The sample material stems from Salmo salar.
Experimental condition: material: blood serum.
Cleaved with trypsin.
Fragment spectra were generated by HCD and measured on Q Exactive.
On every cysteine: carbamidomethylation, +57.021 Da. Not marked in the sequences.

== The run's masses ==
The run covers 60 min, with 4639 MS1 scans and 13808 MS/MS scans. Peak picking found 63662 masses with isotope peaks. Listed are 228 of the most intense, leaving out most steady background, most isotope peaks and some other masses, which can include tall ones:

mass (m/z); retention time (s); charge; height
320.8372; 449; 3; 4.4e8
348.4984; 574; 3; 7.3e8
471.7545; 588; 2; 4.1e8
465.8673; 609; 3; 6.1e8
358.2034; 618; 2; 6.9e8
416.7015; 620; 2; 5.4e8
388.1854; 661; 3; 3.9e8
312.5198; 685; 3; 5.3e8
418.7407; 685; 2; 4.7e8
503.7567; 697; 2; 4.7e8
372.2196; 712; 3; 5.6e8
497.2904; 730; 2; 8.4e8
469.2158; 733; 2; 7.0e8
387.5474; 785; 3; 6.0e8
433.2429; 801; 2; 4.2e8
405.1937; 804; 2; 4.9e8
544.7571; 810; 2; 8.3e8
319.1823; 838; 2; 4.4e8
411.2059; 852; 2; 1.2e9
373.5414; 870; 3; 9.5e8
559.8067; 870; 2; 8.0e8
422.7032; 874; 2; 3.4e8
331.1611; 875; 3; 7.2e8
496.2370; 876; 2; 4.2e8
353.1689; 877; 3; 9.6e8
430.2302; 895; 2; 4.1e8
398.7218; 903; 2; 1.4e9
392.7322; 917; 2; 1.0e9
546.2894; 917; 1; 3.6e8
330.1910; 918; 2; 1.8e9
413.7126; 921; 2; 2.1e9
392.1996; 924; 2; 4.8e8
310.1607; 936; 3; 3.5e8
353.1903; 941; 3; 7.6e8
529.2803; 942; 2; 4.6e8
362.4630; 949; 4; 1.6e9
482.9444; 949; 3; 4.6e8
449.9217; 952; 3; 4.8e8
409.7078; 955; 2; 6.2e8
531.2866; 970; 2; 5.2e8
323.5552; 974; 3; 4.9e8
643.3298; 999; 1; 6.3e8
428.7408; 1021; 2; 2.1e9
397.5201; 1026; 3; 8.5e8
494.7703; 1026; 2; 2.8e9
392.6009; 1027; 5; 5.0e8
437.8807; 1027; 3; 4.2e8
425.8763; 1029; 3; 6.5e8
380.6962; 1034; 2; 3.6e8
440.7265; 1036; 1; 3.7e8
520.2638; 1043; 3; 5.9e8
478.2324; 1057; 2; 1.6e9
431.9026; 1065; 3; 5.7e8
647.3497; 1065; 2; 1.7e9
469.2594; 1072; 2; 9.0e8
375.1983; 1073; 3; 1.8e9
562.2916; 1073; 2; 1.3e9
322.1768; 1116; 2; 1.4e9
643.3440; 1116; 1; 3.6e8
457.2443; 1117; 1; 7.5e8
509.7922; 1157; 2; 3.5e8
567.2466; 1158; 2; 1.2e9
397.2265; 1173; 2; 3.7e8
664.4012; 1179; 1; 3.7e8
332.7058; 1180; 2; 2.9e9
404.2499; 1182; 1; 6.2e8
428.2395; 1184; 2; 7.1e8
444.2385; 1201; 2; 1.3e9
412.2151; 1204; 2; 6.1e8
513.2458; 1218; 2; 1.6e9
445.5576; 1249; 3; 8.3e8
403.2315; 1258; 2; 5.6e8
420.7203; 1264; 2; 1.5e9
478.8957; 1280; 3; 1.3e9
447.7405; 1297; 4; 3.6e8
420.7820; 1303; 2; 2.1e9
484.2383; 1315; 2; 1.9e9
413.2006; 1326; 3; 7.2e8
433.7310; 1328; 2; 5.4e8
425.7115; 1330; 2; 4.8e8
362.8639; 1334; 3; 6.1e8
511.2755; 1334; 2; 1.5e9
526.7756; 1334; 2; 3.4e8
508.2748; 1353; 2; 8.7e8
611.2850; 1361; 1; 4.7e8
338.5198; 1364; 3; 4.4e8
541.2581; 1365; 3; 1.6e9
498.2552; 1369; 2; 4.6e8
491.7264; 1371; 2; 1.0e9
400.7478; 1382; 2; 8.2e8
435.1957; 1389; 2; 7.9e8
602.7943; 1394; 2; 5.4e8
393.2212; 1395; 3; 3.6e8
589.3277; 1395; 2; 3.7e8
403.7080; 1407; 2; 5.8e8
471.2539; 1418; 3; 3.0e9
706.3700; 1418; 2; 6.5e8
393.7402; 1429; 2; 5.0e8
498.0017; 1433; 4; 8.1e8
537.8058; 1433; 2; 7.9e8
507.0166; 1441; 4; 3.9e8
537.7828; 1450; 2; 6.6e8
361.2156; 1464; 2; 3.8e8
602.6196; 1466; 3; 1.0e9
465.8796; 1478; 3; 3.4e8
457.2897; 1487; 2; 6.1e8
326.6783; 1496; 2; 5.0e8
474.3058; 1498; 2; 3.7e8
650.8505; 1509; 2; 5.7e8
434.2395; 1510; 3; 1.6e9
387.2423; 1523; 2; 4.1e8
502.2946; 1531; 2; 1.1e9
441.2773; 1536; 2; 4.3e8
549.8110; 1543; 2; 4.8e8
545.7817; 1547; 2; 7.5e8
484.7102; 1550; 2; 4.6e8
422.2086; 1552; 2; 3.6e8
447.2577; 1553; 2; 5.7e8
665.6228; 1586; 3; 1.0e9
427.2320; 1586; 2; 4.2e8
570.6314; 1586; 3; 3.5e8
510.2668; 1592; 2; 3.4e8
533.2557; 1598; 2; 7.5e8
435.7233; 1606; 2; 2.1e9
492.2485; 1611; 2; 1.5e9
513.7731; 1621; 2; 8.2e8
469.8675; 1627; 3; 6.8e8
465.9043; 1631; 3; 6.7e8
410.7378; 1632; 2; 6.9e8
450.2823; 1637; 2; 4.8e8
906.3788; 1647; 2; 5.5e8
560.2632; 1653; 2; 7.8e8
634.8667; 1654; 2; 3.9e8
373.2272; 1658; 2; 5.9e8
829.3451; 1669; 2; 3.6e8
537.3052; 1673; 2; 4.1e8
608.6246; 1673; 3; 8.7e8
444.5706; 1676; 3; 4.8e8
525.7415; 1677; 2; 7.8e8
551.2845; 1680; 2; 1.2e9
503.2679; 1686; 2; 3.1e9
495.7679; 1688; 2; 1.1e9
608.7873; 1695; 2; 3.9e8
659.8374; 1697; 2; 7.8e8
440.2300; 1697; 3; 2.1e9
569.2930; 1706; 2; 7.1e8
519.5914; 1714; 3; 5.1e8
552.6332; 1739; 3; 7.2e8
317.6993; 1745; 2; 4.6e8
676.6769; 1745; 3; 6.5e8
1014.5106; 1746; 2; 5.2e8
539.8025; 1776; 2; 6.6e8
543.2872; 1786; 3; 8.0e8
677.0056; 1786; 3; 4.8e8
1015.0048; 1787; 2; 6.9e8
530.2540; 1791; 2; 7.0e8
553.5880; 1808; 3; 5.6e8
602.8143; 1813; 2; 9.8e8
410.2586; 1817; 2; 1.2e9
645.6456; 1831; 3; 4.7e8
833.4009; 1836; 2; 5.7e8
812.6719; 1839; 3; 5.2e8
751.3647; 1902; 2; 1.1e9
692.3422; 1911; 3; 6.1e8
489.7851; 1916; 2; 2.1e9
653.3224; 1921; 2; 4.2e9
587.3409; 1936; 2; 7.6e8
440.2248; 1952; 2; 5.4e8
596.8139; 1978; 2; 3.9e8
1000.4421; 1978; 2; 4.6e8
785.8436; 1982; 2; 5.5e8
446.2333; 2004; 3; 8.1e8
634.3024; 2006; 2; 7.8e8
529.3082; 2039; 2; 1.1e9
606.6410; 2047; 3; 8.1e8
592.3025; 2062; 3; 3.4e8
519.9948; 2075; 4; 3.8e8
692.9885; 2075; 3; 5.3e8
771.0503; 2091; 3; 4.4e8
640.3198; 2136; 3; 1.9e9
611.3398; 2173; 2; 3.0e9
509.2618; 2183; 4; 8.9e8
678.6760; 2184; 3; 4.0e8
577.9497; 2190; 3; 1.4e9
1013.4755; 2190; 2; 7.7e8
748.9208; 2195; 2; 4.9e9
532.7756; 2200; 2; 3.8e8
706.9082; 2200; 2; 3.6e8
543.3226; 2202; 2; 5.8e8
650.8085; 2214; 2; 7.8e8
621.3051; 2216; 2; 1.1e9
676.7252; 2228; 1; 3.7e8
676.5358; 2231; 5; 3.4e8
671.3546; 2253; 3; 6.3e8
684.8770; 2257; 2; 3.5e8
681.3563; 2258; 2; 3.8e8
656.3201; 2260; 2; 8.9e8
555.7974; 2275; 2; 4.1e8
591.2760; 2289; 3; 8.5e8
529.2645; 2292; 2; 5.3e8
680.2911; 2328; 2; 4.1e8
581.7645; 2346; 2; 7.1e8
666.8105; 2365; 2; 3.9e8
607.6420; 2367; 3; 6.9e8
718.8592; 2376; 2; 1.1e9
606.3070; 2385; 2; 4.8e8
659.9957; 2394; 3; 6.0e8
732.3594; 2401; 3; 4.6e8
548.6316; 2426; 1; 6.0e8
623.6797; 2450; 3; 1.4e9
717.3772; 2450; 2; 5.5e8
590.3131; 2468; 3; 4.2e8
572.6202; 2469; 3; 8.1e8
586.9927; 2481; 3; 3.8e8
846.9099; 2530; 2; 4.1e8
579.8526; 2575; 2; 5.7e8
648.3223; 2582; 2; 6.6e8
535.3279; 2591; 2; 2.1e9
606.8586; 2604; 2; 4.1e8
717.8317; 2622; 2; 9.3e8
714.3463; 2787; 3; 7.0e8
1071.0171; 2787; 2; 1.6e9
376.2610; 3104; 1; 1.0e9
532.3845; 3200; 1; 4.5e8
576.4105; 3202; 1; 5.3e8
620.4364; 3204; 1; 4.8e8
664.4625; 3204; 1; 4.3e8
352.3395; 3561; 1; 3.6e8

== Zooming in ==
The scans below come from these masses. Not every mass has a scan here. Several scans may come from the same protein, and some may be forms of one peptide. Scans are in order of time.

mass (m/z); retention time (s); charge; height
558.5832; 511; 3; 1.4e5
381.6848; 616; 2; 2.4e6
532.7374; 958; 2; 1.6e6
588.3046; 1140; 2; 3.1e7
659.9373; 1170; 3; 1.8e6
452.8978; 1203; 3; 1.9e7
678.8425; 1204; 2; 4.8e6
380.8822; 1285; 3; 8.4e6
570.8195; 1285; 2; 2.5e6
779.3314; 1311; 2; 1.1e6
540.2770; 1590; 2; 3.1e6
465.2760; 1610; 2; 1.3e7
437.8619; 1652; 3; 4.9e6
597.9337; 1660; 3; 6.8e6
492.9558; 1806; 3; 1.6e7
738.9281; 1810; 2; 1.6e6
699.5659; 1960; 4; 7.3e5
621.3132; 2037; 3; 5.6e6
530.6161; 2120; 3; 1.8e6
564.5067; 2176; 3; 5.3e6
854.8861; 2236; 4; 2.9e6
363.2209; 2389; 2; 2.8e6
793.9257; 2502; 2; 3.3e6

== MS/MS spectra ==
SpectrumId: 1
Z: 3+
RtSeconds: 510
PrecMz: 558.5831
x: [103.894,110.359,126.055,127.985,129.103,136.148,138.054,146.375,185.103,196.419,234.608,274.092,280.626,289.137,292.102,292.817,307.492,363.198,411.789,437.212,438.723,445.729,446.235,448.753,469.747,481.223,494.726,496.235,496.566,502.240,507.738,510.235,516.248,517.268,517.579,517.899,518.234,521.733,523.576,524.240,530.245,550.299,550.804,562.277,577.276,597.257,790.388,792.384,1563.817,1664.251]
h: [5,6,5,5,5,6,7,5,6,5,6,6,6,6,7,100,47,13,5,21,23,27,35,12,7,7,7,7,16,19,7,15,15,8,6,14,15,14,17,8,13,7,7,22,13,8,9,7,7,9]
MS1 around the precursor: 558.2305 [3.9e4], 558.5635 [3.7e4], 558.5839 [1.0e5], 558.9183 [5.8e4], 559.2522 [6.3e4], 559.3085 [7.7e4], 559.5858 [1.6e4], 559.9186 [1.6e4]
Top candidate: no confident match

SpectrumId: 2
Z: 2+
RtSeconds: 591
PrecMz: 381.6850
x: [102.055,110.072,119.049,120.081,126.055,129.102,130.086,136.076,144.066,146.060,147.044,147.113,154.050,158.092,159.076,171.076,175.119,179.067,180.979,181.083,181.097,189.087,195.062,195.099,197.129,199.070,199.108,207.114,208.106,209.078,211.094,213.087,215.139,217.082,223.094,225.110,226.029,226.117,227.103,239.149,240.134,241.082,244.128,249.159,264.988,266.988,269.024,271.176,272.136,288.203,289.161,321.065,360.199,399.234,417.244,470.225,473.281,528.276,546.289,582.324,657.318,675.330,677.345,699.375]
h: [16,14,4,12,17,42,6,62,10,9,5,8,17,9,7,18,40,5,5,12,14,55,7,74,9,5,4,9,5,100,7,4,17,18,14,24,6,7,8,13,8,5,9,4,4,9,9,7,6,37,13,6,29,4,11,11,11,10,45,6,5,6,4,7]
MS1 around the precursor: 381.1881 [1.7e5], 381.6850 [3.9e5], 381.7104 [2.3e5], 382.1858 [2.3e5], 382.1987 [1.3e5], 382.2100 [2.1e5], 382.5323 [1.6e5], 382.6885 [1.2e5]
Top candidate: none found

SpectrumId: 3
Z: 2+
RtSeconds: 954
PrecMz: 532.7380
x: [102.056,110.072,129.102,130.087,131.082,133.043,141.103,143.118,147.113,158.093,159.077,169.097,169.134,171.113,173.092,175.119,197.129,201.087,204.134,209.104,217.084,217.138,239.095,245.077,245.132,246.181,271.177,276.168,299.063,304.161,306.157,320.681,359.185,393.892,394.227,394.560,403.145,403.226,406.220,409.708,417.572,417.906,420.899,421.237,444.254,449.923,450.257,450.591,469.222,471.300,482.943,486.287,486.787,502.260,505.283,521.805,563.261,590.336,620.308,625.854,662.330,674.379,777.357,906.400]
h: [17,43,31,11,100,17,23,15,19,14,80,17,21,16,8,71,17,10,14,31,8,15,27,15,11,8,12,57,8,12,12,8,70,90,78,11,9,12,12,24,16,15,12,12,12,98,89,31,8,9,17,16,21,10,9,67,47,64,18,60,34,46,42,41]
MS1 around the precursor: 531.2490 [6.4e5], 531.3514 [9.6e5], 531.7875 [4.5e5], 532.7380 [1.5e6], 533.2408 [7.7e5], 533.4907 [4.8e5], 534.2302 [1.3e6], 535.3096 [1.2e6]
Top candidate: SAEDVCVER, 99%
Fragment ions:
ion	m/z
y1	175.119
y2	304.161
y3	403.226
y4	563.261
y5	662.330
y6	777.357
y7	906.400
b2	159.077
b4	403.145
y1-NH3	158.093
a2	131.082
immonium E	102.056
immonium C(cam)	133.043

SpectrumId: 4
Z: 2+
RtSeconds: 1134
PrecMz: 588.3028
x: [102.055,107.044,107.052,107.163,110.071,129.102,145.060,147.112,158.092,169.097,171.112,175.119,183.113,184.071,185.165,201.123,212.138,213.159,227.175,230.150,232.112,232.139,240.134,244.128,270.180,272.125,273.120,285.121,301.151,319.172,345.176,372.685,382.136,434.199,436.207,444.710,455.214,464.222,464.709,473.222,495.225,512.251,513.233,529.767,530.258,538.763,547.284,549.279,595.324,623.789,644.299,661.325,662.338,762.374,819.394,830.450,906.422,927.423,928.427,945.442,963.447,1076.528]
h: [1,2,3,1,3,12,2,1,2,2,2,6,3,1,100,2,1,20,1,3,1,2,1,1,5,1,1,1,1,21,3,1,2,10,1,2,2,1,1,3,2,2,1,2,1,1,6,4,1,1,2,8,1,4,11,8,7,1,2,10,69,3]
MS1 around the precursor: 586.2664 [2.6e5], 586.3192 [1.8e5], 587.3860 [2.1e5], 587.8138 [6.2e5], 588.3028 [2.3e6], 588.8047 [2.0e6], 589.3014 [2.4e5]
Top candidate: VIGSGTNLDSGR, 99%
Fragment ions:
ion	m/z
y1	175.119
y2	232.139
y3	319.172
y4	434.199
y5	547.284
y6	661.325
y7	762.374
y8	819.394
y9	906.422
y10	963.447
y11	1076.528
y11++	538.763
b2	213.159
b3	270.180
y1-NH3	158.092
y5-NH3	530.258
y6-NH3	644.299
y7-H2O++	372.685
y9-H2O++	444.710
y10-H2O	945.442
y10-H2O++	473.222
y11-H2O++	529.767
a2	185.165
internal-GS	145.060
internal-IG	171.112
internal-GTN	273.120

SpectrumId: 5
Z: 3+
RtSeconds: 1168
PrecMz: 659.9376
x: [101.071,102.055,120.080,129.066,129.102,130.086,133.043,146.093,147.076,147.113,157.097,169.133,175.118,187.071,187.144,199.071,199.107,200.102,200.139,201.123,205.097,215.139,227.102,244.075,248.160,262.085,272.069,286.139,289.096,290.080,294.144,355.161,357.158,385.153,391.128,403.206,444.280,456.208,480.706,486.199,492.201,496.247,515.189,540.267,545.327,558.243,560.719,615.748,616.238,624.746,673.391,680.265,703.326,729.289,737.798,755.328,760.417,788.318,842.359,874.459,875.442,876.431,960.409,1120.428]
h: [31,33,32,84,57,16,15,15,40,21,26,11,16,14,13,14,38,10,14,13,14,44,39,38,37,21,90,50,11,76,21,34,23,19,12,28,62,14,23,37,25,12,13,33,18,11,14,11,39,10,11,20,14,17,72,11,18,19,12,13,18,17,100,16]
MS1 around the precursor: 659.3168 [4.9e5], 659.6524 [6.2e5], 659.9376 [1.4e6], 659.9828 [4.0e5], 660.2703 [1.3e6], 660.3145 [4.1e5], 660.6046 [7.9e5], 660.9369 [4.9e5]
Top candidate: ECITPEQCPCYHNNR, 99%
Fragment ions:
ion	m/z
y1	175.118
y3	403.206
y4	540.267
y5	703.326
y7	960.409
y7++	480.706
y8	1120.428
y8++	560.719
y9++	624.746
y11++	737.798
b2	290.080
b12++	788.318
y9-NH3++	616.238
y10-H2O++	680.265
y11-NH3++	729.289
b2-H2O	272.069
b3-H2O	385.153
b4-H2O	486.199
a1	102.055
a2	262.085
internal-PEQ	355.161
internal-TPEQ	456.208
internal-PEQC	515.189
immonium Q	101.071
immonium C(cam)	133.043

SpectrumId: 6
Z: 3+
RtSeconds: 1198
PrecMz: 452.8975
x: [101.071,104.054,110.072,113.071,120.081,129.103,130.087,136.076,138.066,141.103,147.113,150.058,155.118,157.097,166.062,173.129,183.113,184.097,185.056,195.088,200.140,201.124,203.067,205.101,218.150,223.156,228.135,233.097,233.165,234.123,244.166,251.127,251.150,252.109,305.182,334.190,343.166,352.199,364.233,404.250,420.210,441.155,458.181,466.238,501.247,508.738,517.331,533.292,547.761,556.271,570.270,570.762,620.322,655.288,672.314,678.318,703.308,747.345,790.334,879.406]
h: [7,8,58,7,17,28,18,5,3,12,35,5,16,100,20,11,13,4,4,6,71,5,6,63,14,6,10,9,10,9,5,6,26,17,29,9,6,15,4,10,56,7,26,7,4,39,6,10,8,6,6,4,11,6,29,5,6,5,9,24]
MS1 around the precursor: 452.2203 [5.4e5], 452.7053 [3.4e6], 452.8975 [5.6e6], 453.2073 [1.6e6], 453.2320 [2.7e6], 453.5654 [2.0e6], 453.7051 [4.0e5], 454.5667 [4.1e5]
Top candidate: NIIHGSDSLDSAK, 99%
Fragment ions:
ion	m/z
y1	147.113
y2	218.150
y3	305.182
y4	420.210
y5	533.292
y6	620.322
y9	879.406
y10++	508.738
b2	228.135
b11++	570.270
y1-H2O	129.103
y1-NH3	130.087
y2-NH3	201.124
y11-H2O++	556.271
a2	200.140
internal-SD-H2O	185.056
internal-HG	195.088
internal-SD	203.067
internal-IH-CO	223.156
internal-IH	251.150
internal-IIH	364.233
immonium H	110.072

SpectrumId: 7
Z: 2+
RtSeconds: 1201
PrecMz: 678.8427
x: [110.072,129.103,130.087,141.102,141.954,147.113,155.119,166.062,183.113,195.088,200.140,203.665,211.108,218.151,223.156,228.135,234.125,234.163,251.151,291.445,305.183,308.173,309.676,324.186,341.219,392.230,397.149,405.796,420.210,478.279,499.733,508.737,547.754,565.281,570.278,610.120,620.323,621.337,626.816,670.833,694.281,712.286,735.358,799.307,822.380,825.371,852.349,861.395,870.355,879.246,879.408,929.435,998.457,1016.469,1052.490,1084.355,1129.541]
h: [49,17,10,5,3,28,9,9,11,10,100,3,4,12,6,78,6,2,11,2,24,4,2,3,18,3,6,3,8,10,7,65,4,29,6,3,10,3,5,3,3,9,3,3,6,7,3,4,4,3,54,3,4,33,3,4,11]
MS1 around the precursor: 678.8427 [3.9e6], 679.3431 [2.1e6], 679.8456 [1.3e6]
The same neutral mass as scan 6, in a different charge state and at about the same time. Shared peaks include that scan's b2, y1, y2, y3, y4, y6, y9 and y10++.
Top candidate: NIIHGSDSLDSAK, 99%
Fragment ions:
ion	m/z
y1	147.113
y2	218.151
y3	305.183
y4	420.210
y6	620.323
y7	735.358
y8	822.380
y9	879.408
y10	1016.469
y10++	508.737
y11	1129.541
y11++	565.281
b2	228.135
b3	341.219
b4	478.279
y1-H2O	129.103
y1-NH3	130.087
y9-H2O	861.395
y10-H2O	998.457
y10-H2O++	499.733
b2-NH3	211.108
a2	200.140
internal-HG	195.088
internal-IH-CO	223.156
internal-IH	251.151
internal-IHG	308.173
internal-HGSD	397.149
immonium H	110.072

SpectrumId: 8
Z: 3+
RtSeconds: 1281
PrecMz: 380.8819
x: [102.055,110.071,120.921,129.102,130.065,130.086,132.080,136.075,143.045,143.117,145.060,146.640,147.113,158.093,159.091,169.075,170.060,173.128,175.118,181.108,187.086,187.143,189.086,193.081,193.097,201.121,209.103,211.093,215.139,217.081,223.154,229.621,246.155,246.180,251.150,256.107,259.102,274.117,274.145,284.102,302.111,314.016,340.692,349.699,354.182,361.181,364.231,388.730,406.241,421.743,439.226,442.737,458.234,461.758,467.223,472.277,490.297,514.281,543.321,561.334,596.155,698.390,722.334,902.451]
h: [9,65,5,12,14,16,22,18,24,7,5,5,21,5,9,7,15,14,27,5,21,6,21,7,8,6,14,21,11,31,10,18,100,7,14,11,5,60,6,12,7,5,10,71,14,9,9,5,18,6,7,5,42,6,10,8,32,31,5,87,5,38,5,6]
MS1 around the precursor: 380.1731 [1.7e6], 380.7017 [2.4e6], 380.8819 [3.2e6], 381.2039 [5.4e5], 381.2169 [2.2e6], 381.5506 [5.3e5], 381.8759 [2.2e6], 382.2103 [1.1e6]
Top candidate: LSELHATTLR, 99%
Fragment ions:
ion	m/z
y1	175.118
y4	490.297
y5	561.334
y6	698.390
y6++	349.699
y7++	406.241
y9++	514.281
b2	201.121
y1-NH3	158.093
y5-H2O	543.321
y6-H2O++	340.692
y8-H2O++	461.758
a2	173.128
internal-SELH	467.223
immonium E	102.055
immonium H	110.071

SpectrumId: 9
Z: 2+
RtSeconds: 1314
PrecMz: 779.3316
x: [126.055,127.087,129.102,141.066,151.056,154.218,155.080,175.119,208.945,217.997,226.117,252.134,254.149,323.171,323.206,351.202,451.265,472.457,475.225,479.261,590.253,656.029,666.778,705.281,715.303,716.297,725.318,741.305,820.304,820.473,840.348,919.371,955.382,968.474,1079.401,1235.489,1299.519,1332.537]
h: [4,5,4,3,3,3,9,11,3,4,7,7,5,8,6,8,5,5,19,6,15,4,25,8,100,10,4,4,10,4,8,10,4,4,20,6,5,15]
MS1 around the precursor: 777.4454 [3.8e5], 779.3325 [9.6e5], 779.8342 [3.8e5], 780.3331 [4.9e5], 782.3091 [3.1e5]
Top candidate: AGPPGVCVDDDGNER, 99%
Fragment ions:
ion	m/z
y1	175.119
y4	475.225
y5	590.253
y6	705.281
y7	820.304
y8	919.371
y9	1079.401
y11	1235.489
y12	1332.537
y12++	666.778
y13++	715.303
b3	226.117
b4	323.171
b6	479.261
a6	451.265
internal-GP-CO	127.087
internal-GP	155.080
internal-GPP	252.134
internal-PGV	254.149
internal-PPGV	351.202

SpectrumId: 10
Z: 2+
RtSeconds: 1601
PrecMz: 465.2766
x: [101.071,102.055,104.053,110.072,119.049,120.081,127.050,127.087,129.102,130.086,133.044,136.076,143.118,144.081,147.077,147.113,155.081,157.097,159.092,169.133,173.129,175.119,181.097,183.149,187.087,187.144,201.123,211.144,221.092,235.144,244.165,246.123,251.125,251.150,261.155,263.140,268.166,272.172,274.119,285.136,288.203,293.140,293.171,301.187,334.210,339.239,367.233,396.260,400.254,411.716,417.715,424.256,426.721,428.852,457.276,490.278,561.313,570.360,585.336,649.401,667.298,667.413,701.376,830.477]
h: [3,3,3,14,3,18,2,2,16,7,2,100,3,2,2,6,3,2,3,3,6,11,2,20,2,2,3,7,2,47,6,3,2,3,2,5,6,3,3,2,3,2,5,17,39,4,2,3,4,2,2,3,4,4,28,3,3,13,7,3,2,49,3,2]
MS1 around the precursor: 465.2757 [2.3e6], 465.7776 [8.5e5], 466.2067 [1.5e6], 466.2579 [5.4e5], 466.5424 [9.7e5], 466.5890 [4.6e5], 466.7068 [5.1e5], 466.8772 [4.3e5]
Top candidate: VYPIGVGPK, 99%
Fragment ions:
ion	m/z
y1	147.113
y2	244.165
y3	301.187
y4	400.254
y5	457.276
y6	570.360
y7	667.413
y7++	334.210
y8	830.477
b2	263.140
y1-H2O	129.102
y1-NH3	130.086
a2	235.144
internal-GP-CO	127.087
internal-GP	155.081
internal-GV	157.097
internal-PI-CO	183.149
internal-PI	211.144
internal-PIG	268.166
internal-PIGV	367.233
internal-PIGVG	424.256
immonium Y	136.076

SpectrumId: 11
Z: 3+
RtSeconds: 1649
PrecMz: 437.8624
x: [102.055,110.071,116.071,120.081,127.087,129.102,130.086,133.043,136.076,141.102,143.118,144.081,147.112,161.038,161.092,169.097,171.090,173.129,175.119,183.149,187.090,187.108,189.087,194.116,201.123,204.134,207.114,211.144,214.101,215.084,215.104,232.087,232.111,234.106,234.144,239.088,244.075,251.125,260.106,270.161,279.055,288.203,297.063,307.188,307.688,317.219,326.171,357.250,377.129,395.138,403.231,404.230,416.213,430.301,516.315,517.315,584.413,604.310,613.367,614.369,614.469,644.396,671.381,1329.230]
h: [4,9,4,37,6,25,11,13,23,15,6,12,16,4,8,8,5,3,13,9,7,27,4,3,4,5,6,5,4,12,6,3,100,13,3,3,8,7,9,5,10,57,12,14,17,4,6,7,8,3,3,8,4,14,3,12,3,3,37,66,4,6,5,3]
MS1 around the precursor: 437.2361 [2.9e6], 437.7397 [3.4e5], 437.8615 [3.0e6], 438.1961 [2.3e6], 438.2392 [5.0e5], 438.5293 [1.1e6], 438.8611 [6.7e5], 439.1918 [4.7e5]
Top candidate: unassigned

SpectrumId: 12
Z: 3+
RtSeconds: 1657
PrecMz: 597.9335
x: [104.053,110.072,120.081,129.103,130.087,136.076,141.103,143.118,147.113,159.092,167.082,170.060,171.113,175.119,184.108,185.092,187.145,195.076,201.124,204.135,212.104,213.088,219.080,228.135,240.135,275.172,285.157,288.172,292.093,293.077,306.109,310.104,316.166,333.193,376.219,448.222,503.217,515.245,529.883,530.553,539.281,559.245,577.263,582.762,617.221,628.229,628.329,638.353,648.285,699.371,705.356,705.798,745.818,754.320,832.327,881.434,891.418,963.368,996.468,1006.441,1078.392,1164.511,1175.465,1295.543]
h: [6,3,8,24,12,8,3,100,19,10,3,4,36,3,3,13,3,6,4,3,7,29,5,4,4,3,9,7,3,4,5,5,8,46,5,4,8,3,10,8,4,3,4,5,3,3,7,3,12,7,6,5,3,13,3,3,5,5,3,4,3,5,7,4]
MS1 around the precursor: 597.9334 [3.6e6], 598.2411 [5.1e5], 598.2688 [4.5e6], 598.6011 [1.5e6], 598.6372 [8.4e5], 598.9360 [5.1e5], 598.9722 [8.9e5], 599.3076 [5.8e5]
Top candidate: GLNPDMGTDADKEDWK, 99%
Fragment ions:
ion	m/z
y1	147.113
y2	333.193
y3	448.222
y4	577.263
y5	705.356
y7	891.418
y8	1006.441
y10	1164.511
y10++	582.762
y11	1295.543
y11++	648.285
y12++	705.798
y13++	754.320
y13+++	503.217
b2	171.113
b3	285.157
y1-H2O	129.103
y1-NH3	130.087
y2-NH3	316.166
y4-H2O	559.245
y13-NH3++	745.818
a2	143.118
internal-NP-CO	184.108
internal-PD-CO	185.092
internal-NP	212.104
internal-PD	213.088
internal-LN	228.135
internal-PDMGTD	617.221
immonium M	104.053
immonium W	159.092
Likely interfering peptide: KEADAIAVDGGEVYTAGK (3+), giving y2 204.135, y3 275.172, y4 376.219, b5 515.245, y5 539.281, b6 628.329, y6 638.353, b7 699.371, y9 881.434, y10 996.468

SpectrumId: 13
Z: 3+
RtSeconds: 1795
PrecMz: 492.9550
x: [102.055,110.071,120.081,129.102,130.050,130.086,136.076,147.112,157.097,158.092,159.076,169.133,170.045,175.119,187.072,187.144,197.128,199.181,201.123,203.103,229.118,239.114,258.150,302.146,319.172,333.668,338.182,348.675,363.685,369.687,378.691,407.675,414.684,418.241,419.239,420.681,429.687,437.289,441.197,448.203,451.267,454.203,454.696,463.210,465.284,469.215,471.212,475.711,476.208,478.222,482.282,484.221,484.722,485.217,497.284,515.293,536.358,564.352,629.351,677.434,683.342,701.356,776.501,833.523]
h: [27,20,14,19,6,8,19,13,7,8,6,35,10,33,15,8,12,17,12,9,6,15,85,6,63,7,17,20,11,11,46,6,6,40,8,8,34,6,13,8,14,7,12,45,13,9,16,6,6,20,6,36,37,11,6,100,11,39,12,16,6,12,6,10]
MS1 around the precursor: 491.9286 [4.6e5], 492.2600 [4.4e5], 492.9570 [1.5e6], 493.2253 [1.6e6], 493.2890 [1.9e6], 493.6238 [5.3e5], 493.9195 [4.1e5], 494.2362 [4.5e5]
Top candidate: LITHVLVGEPVGSR, 99%
Fragment ions:
ion	m/z
y1	175.119
y3	319.172
y4	418.241
y5	515.293
y5++	258.150
y7	701.356
b4	465.284
b5	564.352
b6	677.434
b7	776.501
b8	833.523
y1-NH3	158.092
y3-NH3	302.146
y5-H2O	497.284
y7-H2O	683.342
a2	199.181
a4	437.289
a5	536.358
internal-VG-CO	129.102
internal-VG	157.097
internal-GE-CO	159.076
internal-PV-CO	169.133
internal-GE	187.072
internal-PV	197.128
internal-TH	239.114
internal-THV	338.182
internal-ITHV	451.267
immonium E	102.055
immonium H	110.071

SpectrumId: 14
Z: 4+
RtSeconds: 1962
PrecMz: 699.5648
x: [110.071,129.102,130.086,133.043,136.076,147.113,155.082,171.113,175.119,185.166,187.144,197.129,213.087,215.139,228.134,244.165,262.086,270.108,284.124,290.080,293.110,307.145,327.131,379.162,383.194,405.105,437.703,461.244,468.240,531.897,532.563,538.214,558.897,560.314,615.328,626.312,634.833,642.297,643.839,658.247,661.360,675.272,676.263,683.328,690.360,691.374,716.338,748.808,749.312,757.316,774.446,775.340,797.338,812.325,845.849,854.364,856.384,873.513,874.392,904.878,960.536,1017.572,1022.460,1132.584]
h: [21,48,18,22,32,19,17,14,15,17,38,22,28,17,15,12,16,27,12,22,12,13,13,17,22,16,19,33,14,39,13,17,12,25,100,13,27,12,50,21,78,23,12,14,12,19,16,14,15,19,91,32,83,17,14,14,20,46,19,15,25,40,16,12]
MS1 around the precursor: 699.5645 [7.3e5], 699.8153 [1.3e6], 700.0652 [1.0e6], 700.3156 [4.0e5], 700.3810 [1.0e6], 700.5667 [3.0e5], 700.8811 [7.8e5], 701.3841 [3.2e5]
Top candidate: CEDGLTVVLTNPGECQPIHHCACK, 99%
Fragment ions:
ion	m/z
y1	147.113
y2	307.145
y4	538.214
y5	675.272
y6	812.325
y8	1022.460
y12++	748.808
y13++	797.338
y13+++	531.897
y14++	854.364
y15++	904.878
b2	290.080
b3	405.105
b6	676.263
b7	775.340
b8	874.392
y1-H2O	129.102
y1-NH3	130.086
y14-NH3++	845.849
b6-H2O	658.247
b7-H2O	757.316
b8-H2O	856.384
a1	133.043
a2	262.086
internal-PGE	284.124
immonium H	110.071
y12++ iso1	749.312

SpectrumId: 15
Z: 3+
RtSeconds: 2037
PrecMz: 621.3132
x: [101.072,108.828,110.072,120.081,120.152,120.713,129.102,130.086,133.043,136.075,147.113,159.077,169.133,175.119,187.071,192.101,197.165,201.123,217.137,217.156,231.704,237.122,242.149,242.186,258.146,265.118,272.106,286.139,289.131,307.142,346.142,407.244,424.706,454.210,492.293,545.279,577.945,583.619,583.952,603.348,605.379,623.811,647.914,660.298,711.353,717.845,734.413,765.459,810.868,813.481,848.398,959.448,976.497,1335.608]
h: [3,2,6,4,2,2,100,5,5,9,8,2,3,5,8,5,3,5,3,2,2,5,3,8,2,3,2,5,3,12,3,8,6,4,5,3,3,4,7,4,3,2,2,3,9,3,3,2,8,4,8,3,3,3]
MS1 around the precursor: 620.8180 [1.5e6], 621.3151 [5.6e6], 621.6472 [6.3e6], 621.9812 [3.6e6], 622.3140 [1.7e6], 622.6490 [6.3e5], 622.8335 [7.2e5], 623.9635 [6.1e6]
Top candidate: LKGEVMDLQHGSLFCK, 99%
Fragment ions:
ion	m/z
y1	147.113
y2	307.142
y3	454.210
y6	711.353
y7	848.398
y7++	424.706
y9++	545.279
y11	1335.608
y12++	717.845
y14++	810.868
y15+++	583.619
b2	242.186
y1-H2O	129.102
y1-NH3	130.086
y2-H2O	289.131
y8-NH3	959.448
internal-GSL	258.146
internal-GEV	286.139
internal-VMD	346.142
immonium Q	101.072
immonium H	110.072
immonium F	120.081
immonium C(cam)	133.043
y15+++ iso1	583.952

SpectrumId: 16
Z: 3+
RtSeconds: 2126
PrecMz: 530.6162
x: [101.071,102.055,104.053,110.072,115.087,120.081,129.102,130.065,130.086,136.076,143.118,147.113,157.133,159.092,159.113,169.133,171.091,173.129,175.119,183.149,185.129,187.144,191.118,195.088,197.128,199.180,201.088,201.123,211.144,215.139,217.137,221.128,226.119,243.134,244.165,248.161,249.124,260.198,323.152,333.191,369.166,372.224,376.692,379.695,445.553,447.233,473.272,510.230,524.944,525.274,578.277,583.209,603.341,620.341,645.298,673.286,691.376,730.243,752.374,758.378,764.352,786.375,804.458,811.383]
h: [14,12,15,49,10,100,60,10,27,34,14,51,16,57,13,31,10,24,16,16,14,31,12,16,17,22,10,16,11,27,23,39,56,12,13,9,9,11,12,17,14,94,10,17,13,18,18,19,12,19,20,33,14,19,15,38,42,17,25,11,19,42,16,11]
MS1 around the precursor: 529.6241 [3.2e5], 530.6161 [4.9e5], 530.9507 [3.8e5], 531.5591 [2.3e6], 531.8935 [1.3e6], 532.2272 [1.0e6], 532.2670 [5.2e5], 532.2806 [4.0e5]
Top candidate: SVEHGYILAFTPQK, 99%
Fragment ions:
ion	m/z
y1	147.113
y3	372.224
y4	473.272
y5	620.341
y6	691.376
y7	804.458
b5	510.230
b7	786.375
y1-H2O	129.102
y1-NH3	130.086
a2	159.113
a7	758.378
prec-NH3+++	524.944
immonium Q	101.071
immonium E	102.055
immonium H	110.072
immonium F	120.081
immonium Y	136.076
prec-NH3+++ iso1	525.274
Likely interfering peptide: HGTDDGM[+15.9949]VWMNWK (3+), giving b2 195.088, y2 333.191, y3 447.233, y4 578.277, b6 583.209, b7 730.243, y5 764.352

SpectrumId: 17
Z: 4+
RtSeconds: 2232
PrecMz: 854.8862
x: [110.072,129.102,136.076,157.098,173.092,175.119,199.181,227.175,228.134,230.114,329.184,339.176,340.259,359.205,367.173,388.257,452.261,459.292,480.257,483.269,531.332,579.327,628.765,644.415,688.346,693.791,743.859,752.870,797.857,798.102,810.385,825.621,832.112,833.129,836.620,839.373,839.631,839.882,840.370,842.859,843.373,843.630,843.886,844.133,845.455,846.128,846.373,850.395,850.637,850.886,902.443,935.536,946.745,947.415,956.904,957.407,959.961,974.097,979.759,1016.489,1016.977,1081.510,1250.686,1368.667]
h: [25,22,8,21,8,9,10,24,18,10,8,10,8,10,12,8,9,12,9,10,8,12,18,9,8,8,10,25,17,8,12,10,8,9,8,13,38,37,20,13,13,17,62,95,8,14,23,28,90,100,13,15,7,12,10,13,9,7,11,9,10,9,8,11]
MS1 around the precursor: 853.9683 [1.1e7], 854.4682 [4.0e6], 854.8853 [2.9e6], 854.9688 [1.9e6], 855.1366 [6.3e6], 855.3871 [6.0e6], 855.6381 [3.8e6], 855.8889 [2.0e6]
Top candidate: no confident match

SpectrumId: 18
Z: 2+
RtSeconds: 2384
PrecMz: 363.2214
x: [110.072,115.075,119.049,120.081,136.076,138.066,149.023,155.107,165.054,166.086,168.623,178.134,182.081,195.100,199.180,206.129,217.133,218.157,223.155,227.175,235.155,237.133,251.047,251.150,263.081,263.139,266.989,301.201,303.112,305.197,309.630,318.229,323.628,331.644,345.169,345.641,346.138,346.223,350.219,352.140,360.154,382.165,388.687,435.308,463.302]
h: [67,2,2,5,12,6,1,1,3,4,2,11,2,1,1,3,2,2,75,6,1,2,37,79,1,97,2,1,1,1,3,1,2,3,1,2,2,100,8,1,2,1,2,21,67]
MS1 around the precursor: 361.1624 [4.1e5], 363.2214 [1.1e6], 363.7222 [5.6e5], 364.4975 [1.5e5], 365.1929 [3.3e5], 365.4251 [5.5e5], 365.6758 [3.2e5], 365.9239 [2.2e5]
Top candidate: no confident match

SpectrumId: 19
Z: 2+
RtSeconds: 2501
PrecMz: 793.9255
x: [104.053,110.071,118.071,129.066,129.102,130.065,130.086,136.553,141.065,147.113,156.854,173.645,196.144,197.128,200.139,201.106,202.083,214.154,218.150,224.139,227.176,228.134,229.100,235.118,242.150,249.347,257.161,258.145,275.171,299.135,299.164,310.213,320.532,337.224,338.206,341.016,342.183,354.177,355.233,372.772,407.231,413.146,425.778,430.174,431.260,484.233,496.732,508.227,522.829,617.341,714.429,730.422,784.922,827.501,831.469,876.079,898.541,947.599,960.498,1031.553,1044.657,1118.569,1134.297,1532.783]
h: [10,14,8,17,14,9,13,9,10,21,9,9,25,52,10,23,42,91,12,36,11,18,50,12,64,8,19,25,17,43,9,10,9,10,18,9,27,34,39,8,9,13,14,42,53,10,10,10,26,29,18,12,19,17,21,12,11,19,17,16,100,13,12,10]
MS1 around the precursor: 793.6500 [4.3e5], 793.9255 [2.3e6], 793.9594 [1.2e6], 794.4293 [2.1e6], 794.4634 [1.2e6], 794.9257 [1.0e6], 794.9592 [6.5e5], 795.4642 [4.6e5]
Top candidate: QLINSAETLWGVQK, 90%
Fragment ions:
ion	m/z
y1	147.113
y2	275.171
y4	431.260
y5	617.341
y6	730.422
y7	831.469
y9	1031.553
y10	1118.569
b2	242.150
b3	355.233
y1-H2O	129.102
y1-NH3	130.086
y2-H2O	257.161
y2-NH3	258.145
y7-H2O++	407.231
b2-H2O	224.139
b3-H2O	337.224
b3-NH3	338.206
a2	214.154
prec-H2O++	784.922
Likely interfering peptide: SNPMLPPHVVLAIAK (2+), giving b2 202.083, y2 218.150, b3 299.135, b4 430.174, y9 947.599, y10 1044.657

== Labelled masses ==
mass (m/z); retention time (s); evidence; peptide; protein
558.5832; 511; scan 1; no label; -
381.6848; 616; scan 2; no label; -
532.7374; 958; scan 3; SAEDVCVER; vwf
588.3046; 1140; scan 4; VIGSGTNLDSGR; L-lactate dehydrogenase (A0A1S3MJX7)
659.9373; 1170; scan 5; ECITPEQCPCYHNNR; vwf
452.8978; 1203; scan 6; NIIHGSDSLDSAK; nme1
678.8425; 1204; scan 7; NIIHGSDSLDSAK; nme1
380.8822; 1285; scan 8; LSELHATTLR; HBA4 (or a close relative)
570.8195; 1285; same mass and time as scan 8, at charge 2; LSELHATTLR; HBA4 (or a close relative)
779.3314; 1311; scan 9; AGPPGVCVDDDGNER; vwf
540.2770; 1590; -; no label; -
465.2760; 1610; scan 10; VYPIGVGPK; vwf
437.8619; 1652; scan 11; no label; -
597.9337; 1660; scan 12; GLNPDMGTDADKEDWK; L-lactate dehydrogenase (A0A1S3MJX7)
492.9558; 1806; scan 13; LITHVLVGEPVGSR; a variant or close relative of L-lactate dehydrogenase (A0A1S3MJX7)
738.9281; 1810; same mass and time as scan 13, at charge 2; LITHVLVGEPVGSR; a variant or close relative of L-lactate dehydrogenase (A0A1S3MJX7)
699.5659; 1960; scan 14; CEDGLTVVLTNPGECQPIHHCACK; vwf
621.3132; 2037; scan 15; LKGEVMDLQHGSLFCK; L-lactate dehydrogenase (A0A1S3MJX7)
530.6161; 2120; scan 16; SVEHGYILAFTPQK; vwf
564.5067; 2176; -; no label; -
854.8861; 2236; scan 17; no label; -
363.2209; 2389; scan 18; no label; -
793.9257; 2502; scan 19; QLINSAETLWGVQK; a variant or close relative of L-lactate dehydrogenase (A0A1S3MJX7)

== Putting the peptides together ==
- Scans 3, 5, 9, 10, 14 and 16: 6 peptides of von Willebrand factor (vwf, A0ABM3CDC4). These scans cover residues 819-833, 1659-1667, 1932-1946, 2117-2130, 2416-2439 and 2601-2609 of its 2891 residues.
- Scans 4, 12, 13, 15 and 19: 5 peptides of L-lactate dehydrogenase (LOC106573043, A0A1S3MJX7) or of its close relatives.